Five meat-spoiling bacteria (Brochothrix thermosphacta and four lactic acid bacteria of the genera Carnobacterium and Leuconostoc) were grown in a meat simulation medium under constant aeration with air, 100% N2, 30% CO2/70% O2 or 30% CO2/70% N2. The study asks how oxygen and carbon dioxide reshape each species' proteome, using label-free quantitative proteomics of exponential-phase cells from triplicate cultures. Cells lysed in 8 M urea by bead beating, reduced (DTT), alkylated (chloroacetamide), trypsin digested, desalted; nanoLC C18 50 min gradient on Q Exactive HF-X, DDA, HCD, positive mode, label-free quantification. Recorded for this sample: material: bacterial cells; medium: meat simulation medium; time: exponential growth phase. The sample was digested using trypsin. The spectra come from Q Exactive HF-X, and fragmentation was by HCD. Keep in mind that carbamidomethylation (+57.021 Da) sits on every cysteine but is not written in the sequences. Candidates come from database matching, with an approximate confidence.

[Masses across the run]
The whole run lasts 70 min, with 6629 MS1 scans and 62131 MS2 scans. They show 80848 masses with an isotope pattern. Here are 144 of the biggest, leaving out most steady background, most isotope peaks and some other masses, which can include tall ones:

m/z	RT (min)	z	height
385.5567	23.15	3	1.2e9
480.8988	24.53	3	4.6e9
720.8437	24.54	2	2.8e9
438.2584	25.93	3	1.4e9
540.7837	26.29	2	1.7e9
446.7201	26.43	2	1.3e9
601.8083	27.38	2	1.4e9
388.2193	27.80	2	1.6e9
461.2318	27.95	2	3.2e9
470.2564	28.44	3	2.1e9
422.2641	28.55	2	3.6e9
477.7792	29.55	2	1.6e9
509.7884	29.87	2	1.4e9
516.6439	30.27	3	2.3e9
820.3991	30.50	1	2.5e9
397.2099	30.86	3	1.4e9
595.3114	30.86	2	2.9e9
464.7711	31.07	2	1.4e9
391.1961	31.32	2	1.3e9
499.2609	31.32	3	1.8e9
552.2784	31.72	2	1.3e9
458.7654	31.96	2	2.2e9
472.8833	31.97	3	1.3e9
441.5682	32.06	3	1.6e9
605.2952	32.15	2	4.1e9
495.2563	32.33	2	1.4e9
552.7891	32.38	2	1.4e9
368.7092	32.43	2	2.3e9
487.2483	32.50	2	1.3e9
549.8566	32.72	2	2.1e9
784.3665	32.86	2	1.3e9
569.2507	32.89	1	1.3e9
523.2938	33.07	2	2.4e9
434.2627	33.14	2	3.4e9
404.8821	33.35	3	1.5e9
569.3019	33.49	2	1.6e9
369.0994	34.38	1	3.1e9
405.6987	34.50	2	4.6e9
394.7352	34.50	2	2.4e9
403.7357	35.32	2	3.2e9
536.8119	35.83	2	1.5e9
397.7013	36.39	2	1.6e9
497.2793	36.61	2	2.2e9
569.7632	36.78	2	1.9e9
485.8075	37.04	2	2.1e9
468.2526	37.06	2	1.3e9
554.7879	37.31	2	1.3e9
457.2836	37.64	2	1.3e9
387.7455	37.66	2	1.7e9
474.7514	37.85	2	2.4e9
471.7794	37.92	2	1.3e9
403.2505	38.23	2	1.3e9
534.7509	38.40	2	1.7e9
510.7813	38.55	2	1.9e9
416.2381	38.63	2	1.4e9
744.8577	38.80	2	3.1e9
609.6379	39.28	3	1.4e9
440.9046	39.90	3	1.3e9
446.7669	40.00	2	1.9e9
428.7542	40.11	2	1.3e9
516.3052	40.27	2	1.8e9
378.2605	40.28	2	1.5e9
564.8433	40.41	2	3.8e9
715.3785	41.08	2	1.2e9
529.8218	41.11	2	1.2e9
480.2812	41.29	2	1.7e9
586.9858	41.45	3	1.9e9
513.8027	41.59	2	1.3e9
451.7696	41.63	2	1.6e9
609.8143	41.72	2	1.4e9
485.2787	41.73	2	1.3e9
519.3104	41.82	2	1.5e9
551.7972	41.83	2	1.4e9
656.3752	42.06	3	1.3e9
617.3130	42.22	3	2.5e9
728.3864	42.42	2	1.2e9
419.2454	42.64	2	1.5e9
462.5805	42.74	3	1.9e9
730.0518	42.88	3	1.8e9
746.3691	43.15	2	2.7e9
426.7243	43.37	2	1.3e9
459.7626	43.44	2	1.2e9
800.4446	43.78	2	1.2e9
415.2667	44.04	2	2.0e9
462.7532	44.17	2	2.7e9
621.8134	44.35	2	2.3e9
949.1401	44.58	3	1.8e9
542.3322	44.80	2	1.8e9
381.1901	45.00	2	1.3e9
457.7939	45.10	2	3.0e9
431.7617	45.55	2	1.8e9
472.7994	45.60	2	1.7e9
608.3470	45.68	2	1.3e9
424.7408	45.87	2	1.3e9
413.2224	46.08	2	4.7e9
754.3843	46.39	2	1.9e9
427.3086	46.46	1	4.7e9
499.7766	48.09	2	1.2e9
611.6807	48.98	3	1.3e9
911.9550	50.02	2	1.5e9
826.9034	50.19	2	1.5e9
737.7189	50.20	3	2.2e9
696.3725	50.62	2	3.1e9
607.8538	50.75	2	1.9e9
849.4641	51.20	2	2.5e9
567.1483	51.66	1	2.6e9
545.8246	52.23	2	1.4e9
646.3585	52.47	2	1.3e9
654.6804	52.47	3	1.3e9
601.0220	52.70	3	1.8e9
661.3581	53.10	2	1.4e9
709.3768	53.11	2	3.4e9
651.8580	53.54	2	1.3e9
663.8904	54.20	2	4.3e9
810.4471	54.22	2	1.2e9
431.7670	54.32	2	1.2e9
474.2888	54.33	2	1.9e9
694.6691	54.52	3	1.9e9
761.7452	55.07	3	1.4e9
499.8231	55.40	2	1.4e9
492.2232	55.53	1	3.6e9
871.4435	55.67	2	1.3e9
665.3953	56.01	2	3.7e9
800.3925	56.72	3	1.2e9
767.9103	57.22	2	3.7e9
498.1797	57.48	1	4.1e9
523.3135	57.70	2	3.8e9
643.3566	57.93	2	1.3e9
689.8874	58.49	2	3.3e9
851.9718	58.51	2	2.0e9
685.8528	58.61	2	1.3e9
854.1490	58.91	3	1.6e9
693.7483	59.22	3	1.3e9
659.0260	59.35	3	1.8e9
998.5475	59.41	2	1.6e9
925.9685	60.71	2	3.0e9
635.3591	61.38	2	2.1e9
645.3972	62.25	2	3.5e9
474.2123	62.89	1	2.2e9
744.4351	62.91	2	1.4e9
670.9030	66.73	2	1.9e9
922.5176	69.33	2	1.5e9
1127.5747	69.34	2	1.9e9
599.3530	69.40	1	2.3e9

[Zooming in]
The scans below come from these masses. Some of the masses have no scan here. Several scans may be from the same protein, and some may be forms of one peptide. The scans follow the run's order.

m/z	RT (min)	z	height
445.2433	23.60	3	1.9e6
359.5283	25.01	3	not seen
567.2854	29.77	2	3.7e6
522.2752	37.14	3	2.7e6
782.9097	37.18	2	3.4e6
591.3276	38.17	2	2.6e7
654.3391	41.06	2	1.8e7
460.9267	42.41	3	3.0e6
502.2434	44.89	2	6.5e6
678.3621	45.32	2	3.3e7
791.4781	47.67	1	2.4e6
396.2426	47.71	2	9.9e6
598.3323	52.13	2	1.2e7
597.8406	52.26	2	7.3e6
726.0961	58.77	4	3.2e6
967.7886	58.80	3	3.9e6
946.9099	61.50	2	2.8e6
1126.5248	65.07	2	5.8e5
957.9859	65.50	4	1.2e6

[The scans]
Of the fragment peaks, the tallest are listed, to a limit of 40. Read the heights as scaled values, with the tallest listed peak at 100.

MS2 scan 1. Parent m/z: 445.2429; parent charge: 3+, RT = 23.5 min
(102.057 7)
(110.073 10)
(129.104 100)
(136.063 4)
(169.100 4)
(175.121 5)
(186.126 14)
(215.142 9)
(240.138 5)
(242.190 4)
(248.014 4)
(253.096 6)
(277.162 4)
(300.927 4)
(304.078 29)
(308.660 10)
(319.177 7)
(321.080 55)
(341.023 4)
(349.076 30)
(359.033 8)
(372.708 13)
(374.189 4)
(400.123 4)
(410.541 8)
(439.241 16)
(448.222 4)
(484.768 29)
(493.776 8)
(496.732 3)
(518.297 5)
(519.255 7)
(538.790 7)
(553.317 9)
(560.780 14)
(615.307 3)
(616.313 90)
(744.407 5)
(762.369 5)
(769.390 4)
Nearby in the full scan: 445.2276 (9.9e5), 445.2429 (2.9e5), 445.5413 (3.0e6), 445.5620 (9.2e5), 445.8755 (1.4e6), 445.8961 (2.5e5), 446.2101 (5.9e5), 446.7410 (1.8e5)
Ions assigned: 102.06 a1, 175.12 y1, 186.13 y3-H2O++, 240.14 b2-H2O, 439.24 parent-H2O+++, 518.30 y4, 538.79 y9++, 762.37 y6
Peptide matches:
#1 EKSVKDEETIR - weak

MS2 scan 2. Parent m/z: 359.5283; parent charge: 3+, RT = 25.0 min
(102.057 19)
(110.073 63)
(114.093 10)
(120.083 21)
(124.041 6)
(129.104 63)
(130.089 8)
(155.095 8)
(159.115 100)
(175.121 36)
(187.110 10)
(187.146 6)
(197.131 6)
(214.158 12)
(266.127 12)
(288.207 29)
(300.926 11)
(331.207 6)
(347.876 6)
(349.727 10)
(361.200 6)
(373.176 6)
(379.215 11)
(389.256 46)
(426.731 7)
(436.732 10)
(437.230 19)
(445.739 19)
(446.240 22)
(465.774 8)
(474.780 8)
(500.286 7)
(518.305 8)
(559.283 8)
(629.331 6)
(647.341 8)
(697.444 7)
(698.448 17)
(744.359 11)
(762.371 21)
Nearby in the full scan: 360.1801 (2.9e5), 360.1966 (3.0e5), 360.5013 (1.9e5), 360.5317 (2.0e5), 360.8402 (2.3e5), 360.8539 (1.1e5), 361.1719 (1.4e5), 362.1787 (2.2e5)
Ions assigned: 102.06 imm(E), 159.12 a2, 175.12 y1, 187.11 b2, 288.21 y2, 373.18 y6-NH3++, 389.26 y3, 436.73 y7-H2O++, 445.74 y7++, 500.29 y4-H2O, 518.31 y4, 559.28 b5, 629.33 y5-H2O, 647.34 y5, 744.36 y6-H2O, 762.37 y6
Peptide matches:
#1 SVKDEETIR - very strong

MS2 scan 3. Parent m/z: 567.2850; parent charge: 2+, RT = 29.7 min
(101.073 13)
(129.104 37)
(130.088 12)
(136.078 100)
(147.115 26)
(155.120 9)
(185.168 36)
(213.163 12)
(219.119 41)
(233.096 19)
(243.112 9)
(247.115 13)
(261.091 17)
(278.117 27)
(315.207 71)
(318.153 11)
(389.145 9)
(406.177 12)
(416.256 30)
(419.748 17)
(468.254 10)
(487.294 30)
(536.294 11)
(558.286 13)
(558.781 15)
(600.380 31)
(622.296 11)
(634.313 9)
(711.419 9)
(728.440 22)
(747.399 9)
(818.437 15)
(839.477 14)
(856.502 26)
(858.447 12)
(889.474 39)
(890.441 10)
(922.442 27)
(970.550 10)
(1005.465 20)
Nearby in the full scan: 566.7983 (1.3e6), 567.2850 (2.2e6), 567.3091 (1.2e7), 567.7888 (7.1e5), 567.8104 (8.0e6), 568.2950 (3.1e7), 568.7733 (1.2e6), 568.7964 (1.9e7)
Ions assigned: 130.09 y1-NH3, 136.08 imm(Y), 147.12 y1, 468.25 y4, 890.44 y8, 1005.47 y9
Peptide matches:
#1 KN[Deamidated]GTYTFSSK - weak

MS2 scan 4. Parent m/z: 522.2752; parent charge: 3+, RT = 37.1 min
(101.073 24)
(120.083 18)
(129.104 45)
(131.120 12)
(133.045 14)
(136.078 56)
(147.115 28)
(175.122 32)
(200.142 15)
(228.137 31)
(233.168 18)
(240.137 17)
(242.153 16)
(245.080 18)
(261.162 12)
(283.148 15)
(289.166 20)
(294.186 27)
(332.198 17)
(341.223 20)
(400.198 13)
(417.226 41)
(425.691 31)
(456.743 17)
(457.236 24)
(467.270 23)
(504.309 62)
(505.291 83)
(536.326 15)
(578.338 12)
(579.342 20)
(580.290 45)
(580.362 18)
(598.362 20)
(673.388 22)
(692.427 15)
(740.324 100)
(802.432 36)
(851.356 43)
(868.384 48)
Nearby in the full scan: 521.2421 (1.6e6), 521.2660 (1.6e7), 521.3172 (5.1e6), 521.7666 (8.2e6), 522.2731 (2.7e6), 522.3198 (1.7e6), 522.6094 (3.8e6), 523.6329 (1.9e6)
Ions assigned: 101.07 imm(Q), 133.05 imm(C(cam)), 136.08 imm(Y), 175.12 y1, 240.14 b2-H2O, 289.17 y2, 341.22 int(NLL), 400.20 y3-NH3, 417.23 y3, 467.27 b4-H2O, 580.29 y4, 598.36 b5, 740.32 y5, 851.36 y6-NH3, 868.38 y6
Peptide matches:
#1 EKNLLVQCYQNR - very strong

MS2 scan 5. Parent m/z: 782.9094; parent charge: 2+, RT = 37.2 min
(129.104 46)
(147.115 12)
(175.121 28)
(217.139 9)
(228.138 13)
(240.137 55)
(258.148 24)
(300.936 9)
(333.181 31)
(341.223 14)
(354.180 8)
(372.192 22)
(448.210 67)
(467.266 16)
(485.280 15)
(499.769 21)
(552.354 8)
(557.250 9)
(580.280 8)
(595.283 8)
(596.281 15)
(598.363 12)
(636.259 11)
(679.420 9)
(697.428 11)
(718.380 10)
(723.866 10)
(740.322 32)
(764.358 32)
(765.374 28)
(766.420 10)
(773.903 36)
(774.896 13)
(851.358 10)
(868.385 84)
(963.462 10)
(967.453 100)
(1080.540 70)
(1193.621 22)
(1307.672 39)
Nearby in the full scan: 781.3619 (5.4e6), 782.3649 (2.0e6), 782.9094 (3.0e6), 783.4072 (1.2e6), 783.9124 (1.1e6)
The same neutral mass as scan 4, in a different charge state and at about the same time. Shared peaks include that scan's b5, y1, y5 and y6.
Ions assigned: 175.12 y1, 228.14 int(NL), 240.14 b2-H2O, 258.15 b2, 341.22 int(NLL), 354.18 b3-H2O, 372.19 b3, 467.27 b4-H2O, 485.28 b4, 598.36 b5, 679.42 b6-H2O, 697.43 b6, 718.38 y11++, 740.32 y5, 773.90 parent-H2O++, 851.36 y6-NH3, 868.39 y6, 967.45 y7, 1080.54 y8, 1193.62 y9, 1307.67 y10
Peptide matches:
#1 EKNLLVQCYQNR - very strong

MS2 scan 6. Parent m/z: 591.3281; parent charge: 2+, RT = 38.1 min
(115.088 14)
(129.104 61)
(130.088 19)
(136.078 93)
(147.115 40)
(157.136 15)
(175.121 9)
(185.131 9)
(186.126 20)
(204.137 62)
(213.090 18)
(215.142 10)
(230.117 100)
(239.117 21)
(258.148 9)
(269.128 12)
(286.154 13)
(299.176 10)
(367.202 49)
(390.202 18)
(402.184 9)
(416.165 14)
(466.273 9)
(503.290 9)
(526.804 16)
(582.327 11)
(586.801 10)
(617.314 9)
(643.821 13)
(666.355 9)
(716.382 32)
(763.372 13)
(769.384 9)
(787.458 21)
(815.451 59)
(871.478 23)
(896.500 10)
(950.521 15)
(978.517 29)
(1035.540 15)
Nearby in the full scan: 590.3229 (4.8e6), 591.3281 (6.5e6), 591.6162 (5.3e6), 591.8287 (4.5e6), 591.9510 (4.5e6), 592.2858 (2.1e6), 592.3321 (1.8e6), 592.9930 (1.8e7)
Ions assigned: 129.10 y1-H2O, 130.09 y1-NH3, 136.08 imm(Y), 147.12 y1, 186.13 y2-H2O, 204.14 y2, 269.13 b2-NH3, 286.15 b2, 367.20 y3, 466.27 y4, 526.80 y9++, 582.33 parent-H2O++, 617.31 b5, 716.38 b6, 787.46 a7, 815.45 b7, 896.50 y8, 950.52 a8, 978.52 b8, 1035.54 b9
Peptide matches:
#1 ERPSFVVYGK - very strong

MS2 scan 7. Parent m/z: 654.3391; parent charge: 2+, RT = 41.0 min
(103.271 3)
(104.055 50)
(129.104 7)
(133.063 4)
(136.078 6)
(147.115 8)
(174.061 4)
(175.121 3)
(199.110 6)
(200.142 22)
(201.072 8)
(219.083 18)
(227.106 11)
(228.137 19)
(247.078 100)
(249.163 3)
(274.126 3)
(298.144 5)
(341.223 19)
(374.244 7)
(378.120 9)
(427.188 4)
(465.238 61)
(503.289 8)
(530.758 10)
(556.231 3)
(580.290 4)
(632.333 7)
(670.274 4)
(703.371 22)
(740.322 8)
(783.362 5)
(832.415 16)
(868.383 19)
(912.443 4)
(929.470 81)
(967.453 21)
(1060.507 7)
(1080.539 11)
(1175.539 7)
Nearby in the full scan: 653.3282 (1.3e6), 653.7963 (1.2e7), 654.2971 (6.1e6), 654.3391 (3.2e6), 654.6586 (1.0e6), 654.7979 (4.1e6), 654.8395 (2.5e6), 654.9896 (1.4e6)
Compared with scan 4, this peptide measures about 257.14 Da lighter. Shared peaks include scan 4's y1, y4, y5 and y6. Shifted by that mass: scan 4's b5 to 341.22 (b3 here).
Ions assigned: 136.08 imm(Y), 175.12 y1, 200.14 a2, 228.14 b2, 341.22 b3, 580.29 y4, 740.32 y5, 868.38 y6, 967.45 y7, 1080.54 y8
Peptide matches:
#1 NLLVQCYQNR - very strong
Likely interfering peptide: MDMPEAEENLK (2+), giving 147.12 y1, 247.08 b2, 374.24 y3, 378.12 b3, 503.29 y4, 632.33 y5, 703.37 y6, 832.42 y7, 929.47 y8, 1060.51 y9, 1175.54 y10

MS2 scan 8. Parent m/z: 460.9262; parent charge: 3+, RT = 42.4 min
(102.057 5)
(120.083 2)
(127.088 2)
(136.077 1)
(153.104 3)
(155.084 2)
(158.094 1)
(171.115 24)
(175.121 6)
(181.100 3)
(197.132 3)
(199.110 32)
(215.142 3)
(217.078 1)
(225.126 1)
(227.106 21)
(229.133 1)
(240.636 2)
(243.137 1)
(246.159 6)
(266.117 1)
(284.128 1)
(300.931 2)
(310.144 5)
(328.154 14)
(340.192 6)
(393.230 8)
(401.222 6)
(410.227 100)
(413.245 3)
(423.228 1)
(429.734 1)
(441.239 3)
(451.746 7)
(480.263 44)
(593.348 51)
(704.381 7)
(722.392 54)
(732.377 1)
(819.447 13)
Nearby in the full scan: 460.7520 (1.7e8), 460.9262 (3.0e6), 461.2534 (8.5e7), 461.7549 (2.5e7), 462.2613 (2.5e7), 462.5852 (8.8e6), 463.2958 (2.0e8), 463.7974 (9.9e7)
Ions assigned: nothing assigned
Peptide matches: unknown

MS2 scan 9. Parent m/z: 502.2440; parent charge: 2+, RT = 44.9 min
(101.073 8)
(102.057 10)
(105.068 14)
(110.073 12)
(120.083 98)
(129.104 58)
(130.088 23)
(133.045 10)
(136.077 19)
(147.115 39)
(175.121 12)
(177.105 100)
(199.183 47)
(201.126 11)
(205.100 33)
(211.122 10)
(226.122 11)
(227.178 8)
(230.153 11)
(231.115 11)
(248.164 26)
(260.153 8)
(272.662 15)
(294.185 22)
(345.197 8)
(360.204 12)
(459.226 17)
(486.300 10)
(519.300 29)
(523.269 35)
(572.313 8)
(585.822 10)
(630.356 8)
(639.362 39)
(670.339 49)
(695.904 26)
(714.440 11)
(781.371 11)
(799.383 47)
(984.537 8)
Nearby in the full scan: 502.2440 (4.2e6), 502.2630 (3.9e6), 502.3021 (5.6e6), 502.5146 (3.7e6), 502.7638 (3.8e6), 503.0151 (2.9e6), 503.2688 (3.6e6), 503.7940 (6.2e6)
Ions assigned: 102.06 imm(E), 120.08 imm(F), 136.08 imm(Y), 175.12 y1, 177.11 a2, 205.10 b2, 360.20 y3, 523.27 y4, 670.34 y5, 781.37 y6-H2O, 799.38 y6
Peptide matches:
#1 GFEFYNAR - very strong

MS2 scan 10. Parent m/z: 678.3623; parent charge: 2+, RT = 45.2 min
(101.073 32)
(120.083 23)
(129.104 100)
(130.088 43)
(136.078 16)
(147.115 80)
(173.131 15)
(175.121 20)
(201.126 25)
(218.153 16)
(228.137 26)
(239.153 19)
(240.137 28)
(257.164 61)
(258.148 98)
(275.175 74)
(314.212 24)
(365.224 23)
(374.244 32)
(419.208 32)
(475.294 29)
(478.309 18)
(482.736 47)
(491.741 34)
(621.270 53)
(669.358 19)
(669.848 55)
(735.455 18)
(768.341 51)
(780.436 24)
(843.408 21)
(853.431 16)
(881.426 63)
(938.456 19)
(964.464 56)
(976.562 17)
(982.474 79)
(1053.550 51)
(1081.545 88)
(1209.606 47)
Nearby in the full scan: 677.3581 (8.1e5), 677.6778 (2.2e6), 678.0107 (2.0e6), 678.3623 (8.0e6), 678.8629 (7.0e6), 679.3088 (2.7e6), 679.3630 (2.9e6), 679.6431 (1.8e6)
Ions assigned: 101.07 imm(Q), 120.08 imm(F), 129.10 y1-H2O, 130.09 y1-NH3, 147.12 y1, 173.13 int(TV-CO), 201.13 int(TV), 228.14 int(VQ), 257.16 y2-H2O, 258.15 y2-NH3, 275.18 y2, 314.21 int(LTV), 374.24 y3, 419.21 b3, 475.29 y4, 482.74 b8-H2O++, 491.74 b8++, 621.27 b5, 669.36 parent-H2O++, 669.85 parent-NH3++, 735.46 y6, 768.34 b6, 853.43 a7, 881.43 b7, 964.46 b8-H2O, 982.47 b8, 1053.55 a9, 1081.55 b9, 1209.61 b10
Peptide matches:
#1 RFDSDFLTVQK - very strong

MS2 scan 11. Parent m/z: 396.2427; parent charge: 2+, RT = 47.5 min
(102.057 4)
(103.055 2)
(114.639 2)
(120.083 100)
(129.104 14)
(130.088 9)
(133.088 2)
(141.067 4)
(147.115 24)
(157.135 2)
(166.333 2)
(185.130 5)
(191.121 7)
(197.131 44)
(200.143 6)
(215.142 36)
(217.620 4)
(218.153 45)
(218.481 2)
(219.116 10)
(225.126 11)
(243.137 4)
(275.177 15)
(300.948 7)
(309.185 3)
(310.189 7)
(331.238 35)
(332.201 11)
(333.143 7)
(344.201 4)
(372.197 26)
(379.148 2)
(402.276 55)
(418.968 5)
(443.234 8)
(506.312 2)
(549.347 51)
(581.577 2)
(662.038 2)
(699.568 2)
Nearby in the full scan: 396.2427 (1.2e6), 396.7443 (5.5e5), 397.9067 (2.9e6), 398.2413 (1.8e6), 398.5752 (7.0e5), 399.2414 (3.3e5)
Ions assigned: 102.06 a1, 120.08 imm(F), 129.10 y1-H2O, 130.09 y1-NH3, 147.12 y1, 157.14 int(AL-CO), 185.13 int(AL), 191.12 int(FA-CO), 200.14 y2-H2O, 215.14 a2, 218.15 y2, 219.12 int(FA), 225.13 b2-H2O, 243.14 b2, 275.18 y5++, 331.24 y3, 332.20 int(LFA), 372.20 b3-H2O, 402.28 y4, 443.23 b4-H2O, 549.35 y5
Peptide matches:
#1 ELFALAK - very strong

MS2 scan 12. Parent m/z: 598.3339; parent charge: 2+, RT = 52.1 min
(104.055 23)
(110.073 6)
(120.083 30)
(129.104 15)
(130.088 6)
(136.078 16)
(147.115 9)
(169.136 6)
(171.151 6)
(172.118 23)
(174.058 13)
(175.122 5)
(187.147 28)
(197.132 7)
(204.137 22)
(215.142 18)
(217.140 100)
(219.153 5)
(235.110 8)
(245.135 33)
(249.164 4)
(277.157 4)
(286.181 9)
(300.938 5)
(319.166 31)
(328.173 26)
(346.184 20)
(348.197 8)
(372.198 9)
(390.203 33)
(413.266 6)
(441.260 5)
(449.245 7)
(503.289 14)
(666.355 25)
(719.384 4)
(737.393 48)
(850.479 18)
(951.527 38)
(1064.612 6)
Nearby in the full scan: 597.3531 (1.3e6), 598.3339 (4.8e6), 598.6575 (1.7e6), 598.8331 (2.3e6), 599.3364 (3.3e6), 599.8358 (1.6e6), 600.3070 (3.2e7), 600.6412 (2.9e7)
Ions assigned: 104.06 imm(M), 129.10 y1-H2O, 130.09 y1-NH3, 136.08 imm(Y), 147.12 y1, 187.15 int(LT-CO), 197.13 int(LT-H2O), 204.14 y2, 215.14 int(LT), 217.14 a2, 235.11 int(AY), 245.14 b2, 249.16 int(YI-CO), 277.16 int(YI), 286.18 int(TIA), 319.17 y3, 328.17 b3-H2O, 346.18 b3, 348.20 int(IAY), 390.20 y4, 441.26 b4-H2O, 449.25 int(TIAY), 503.29 y5, 666.36 y6, 737.39 y7, 850.48 y8, 951.53 y9, 1064.61 y10
Peptide matches:
#1 MLTIAYIAN[Deamidated]GK - very strong

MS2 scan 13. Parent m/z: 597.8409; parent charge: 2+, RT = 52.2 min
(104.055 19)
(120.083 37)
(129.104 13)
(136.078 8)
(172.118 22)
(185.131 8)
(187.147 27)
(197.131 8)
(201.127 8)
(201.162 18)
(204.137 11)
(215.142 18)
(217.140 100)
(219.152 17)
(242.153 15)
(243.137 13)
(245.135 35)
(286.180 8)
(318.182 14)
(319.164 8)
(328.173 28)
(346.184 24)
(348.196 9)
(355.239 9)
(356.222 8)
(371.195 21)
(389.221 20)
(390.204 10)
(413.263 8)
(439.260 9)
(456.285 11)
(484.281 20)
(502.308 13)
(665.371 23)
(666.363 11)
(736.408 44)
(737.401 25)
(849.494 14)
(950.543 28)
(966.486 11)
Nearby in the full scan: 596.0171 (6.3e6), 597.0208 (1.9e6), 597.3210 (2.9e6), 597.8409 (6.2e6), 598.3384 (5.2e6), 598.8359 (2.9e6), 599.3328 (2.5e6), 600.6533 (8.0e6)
Relative to scan 12, this peptide measures about 0.99 Da lighter. Recurring here: scan 12's b2, b3 and y2. Moved by the same mass: that scan's y3 to 318.18, y4 to 389.22, y5 to 502.31, y6 to 665.37, y7 to 736.41.
Ions assigned: 104.06 imm(M), 129.10 y1-H2O, 136.08 imm(Y), 185.13 int(IA), 187.15 int(LT-CO), 197.13 int(LT-H2O), 204.14 y2, 215.14 int(LT), 217.14 a2, 245.14 b2, 286.18 int(TIA), 318.18 y3, 328.17 b3-H2O, 346.18 b3, 348.20 int(IAY), 389.22 y4, 502.31 y5, 665.37 y6, 736.41 y7, 849.49 y8, 950.54 y9
Peptide matches:
#1 MLTIAYIANGK - very strong

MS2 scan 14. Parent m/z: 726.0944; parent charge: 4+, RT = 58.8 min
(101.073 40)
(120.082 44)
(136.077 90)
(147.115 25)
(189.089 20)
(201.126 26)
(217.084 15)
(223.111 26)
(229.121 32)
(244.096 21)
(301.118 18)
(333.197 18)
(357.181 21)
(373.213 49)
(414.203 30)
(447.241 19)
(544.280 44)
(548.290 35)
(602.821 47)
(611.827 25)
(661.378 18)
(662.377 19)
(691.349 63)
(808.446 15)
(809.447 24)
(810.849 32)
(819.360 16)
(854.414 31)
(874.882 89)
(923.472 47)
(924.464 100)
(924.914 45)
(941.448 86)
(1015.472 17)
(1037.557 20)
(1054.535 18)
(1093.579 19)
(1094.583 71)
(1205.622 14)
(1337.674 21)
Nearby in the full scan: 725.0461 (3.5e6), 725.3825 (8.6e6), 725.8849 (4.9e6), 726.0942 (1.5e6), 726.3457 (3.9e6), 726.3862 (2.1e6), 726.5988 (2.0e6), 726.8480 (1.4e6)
Ions assigned: 101.07 imm(Q), 120.08 imm(F), 136.08 imm(Y), 147.12 y1, 189.09 a2, 201.13 int(LS), 217.08 b2, 229.12 int(ID), 244.10 int(DQ), 357.18 int(IDQ), 373.21 y3, 544.28 y5, 691.35 y6, 810.85 b14++, 854.41 y7, 874.88 b15++, 941.45 y8, 1015.47 b18-H2O++, 1054.54 y9
Peptide matches:
#1 DTSYLYGHGCHTIDQVLSYFGNPEK - strong

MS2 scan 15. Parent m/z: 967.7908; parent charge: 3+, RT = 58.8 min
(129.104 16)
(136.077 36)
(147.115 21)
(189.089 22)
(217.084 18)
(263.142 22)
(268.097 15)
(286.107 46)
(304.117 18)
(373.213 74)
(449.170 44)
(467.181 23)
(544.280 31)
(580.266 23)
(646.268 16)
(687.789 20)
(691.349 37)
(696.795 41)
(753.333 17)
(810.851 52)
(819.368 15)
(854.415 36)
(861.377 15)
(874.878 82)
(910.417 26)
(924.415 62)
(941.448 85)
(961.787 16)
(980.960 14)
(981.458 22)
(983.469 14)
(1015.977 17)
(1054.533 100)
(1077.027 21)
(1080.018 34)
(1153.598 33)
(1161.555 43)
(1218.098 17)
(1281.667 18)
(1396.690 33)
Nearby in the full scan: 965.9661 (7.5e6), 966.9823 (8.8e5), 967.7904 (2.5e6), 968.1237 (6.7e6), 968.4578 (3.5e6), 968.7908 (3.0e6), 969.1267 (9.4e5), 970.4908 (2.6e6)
Same neutral mass as scan 14, in a different charge state and at about the same time. The peaks in common include that scan's b15++, y1, y3, y5, y6, y7, y8 and y9.
Ions assigned: 129.10 y1-H2O, 136.08 imm(Y), 147.12 y1, 189.09 a2, 217.08 b2, 286.11 b3-H2O, 304.12 b3, 373.21 y3, 449.17 b4-H2O, 467.18 b4, 544.28 y5, 580.27 b5, 646.27 b11++, 687.79 b12-H2O++, 691.35 y6, 696.80 b12++, 753.33 b13++, 810.85 b14++, 854.42 y7, 874.88 b15++, 924.42 b16++, 941.45 y8, 961.79 parent-H2O+++, 980.96 b17++, 981.46 b17++ 13C, 1054.53 y9, 1080.02 y19++, 1153.60 y10, 1161.56 y20++, 1218.10 y21++, 1281.67 y11, 1396.69 y12
Peptide matches:
#1 DTSYLYGHGCHTIDQVLSYFGNPEK - very strong

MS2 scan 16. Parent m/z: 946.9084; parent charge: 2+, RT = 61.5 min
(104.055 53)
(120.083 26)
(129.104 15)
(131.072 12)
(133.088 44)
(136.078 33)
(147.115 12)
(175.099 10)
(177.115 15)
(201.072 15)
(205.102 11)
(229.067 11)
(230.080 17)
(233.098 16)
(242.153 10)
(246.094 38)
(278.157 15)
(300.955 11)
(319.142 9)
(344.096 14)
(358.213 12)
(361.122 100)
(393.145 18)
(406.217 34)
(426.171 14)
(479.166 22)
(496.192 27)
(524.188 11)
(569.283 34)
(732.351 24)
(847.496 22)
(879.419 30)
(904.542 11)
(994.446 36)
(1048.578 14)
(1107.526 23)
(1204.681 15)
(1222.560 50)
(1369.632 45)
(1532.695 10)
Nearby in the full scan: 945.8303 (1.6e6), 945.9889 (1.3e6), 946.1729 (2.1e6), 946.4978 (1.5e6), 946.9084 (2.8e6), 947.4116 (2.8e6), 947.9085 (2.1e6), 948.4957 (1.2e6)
Ions assigned: 104.06 imm(M), 120.08 imm(F), 129.10 y1-H2O, 136.08 imm(Y), 147.12 y1, 229.07 b2-NH3, 230.08 int(ND), 246.09 b2, 278.16 y2, 344.10 b3-NH3, 361.12 b3, 393.15 int(NDY), 406.22 y4, 426.17 int(DYF), 496.19 a4, 524.19 b4, 569.28 y5, 732.35 y6, 879.42 y7, 994.45 y8, 1107.53 y9, 1222.56 y10, 1369.63 y11, 1532.70 y12
Peptide matches:
#1 MNDYFDLDFYYGAMK - very strong

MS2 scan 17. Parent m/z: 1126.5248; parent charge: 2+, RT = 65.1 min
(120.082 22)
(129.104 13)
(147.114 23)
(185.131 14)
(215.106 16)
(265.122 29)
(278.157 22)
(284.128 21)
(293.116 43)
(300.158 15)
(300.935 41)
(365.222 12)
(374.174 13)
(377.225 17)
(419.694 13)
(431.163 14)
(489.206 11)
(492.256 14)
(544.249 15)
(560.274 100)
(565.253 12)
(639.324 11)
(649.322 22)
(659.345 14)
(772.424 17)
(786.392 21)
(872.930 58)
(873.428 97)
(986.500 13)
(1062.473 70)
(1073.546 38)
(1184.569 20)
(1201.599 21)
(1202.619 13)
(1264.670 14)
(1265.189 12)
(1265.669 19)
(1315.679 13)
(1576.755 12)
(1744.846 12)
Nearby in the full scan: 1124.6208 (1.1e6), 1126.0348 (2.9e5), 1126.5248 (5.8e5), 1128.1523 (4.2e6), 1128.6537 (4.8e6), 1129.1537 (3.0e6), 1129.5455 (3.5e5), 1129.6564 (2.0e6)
Ions assigned: 120.08 imm(F), 129.10 y1-H2O, 147.11 y1, 215.11 int(VD), 265.12 a2, 278.16 y2, 284.13 int(DPA), 293.12 b2, 374.17 b3-H2O, 377.23 y3, 431.16 int(PADM[Oxidation]), 489.21 b4-H2O, 492.26 y4, 544.25 int(PADM[Oxidation]I), 639.32 y5, 786.39 y6, 872.93 y15++, 873.43 y7, 1073.55 y9, 1184.57 y10-NH3, 1201.60 y10, 1576.76 y13, 1744.85 y15
Peptide matches:
#1 EYVDPADM[Oxidation]IQSLSFFDVMK selected as M+1 - strong

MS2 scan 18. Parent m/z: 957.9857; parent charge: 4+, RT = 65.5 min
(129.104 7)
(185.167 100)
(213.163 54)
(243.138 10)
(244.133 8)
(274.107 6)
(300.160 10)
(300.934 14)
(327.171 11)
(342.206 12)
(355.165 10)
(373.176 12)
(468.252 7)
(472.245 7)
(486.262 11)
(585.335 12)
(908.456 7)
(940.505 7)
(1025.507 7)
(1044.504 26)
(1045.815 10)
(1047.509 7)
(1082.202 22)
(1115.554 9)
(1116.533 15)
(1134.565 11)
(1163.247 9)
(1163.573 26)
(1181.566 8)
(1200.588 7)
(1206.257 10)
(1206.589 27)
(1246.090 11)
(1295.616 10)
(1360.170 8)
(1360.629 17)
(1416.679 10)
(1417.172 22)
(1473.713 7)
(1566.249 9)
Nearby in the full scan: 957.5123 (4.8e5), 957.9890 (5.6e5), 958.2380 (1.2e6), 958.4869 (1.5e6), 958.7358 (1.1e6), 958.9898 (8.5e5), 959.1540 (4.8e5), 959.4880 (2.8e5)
Ions assigned: 129.10 y1-H2O, 185.17 a2, 213.16 b2, 243.14 int(IE), 244.13 int(SGV), 274.11 int(ESG), 300.16 int(LGE), 342.21 b3, 373.18 int(ESGV), 468.25 b5-H2O, 486.26 b5, 585.34 b6, 908.46 y15++, 1025.51 y25+++, 1044.50 y26+++, 1047.51 y17++, 1082.20 y27+++, 1163.25 y30+++, 1163.57 y30+++ 13C, 1181.57 y19++, 1206.26 y31+++, 1206.59 y31+++ 13C, 1246.09 y20++, 1295.62 y21++, 1416.68 y23++, 1417.17 y23++ 13C, 1566.25 y26++
Peptide matches:
#1 VIESGVLGEILEVEMHYDYFRPEVPESVTNYSK - strong

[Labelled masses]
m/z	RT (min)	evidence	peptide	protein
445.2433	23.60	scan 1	EKSVKDEETIR (uncertain)	Gfo/Idh/MocA family oxidoreductase (A0AAW9JN43), if the peptide is right
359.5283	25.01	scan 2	SVKDEETIR	Gfo/Idh/MocA family oxidoreductase (A0AAW9JN43)
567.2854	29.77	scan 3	KN[Deamidated]GTYTFSSK (uncertain)	DUF956 family protein (A0AAW9K5N5), if the peptide is right
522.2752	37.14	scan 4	EKNLLVQCYQNR	Gfo/Idh/MocA family oxidoreductase (A0AAW9JN43)
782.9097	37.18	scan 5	EKNLLVQCYQNR	Gfo/Idh/MocA family oxidoreductase (A0AAW9JN43)
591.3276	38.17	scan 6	ERPSFVVYGK	Gfo/Idh/MocA family oxidoreductase (A0AAW9JN43)
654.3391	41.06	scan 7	NLLVQCYQNR	Gfo/Idh/MocA family oxidoreductase (A0AAW9JN43)
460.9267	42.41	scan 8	not assigned	-
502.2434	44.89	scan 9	GFEFYNAR	DUF956 family protein (A0AAW9K5N5)
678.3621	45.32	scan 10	RFDSDFLTVQK	Gfo/Idh/MocA family oxidoreductase (A0AAW9JN43)
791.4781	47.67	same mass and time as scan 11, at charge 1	ELFALAK	Gfo/Idh/MocA family oxidoreductase (A0AAW9JN43)
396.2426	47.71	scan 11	ELFALAK	Gfo/Idh/MocA family oxidoreductase (A0AAW9JN43)
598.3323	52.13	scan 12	MLTIAYIAN[Deamidated]GK	Gfo/Idh/MocA family oxidoreductase (A0AAW9JN43)
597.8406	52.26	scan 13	MLTIAYIANGK	Gfo/Idh/MocA family oxidoreductase (A0AAW9JN43)
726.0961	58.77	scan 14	DTSYLYGHGCHTIDQVLSYFGNPEK	Gfo/Idh/MocA family oxidoreductase (A0AAW9JN43)
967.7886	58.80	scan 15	DTSYLYGHGCHTIDQVLSYFGNPEK	Gfo/Idh/MocA family oxidoreductase (A0AAW9JN43)
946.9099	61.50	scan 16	MNDYFDLDFYYGAMK	Gfo/Idh/MocA family oxidoreductase (A0AAW9JN43)
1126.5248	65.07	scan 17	EYVDPADM[Oxidation]IQSLSFFDVMK selected as M+1	DUF956 family protein (A0AAW9K5N5)
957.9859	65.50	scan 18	VIESGVLGEILEVEMHYDYFRPEVPESVTNYSK	Gfo/Idh/MocA family oxidoreductase (A0AAW9JN43)

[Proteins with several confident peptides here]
- Scans 2, 4, 5, 6, 7, 10, 11, 12, 13, 14, 15, 16 and 18: 10 peptides of Gfo/Idh/MocA family oxidoreductase (RAK27_04120, A0AAW9JN43). These scans cover residues 1-11, 104-191, 205-219, 231-240 and 317-325 of its 339 residues. Scan 1 may belong here too.
- Scans 9 and 17: 2 peptides of DUF956 family protein (RAK27_14630, A0AAW9K5N5). These scans cover residues 33-40 and 96-114 of its 126 residues. Scan 3 may belong here too.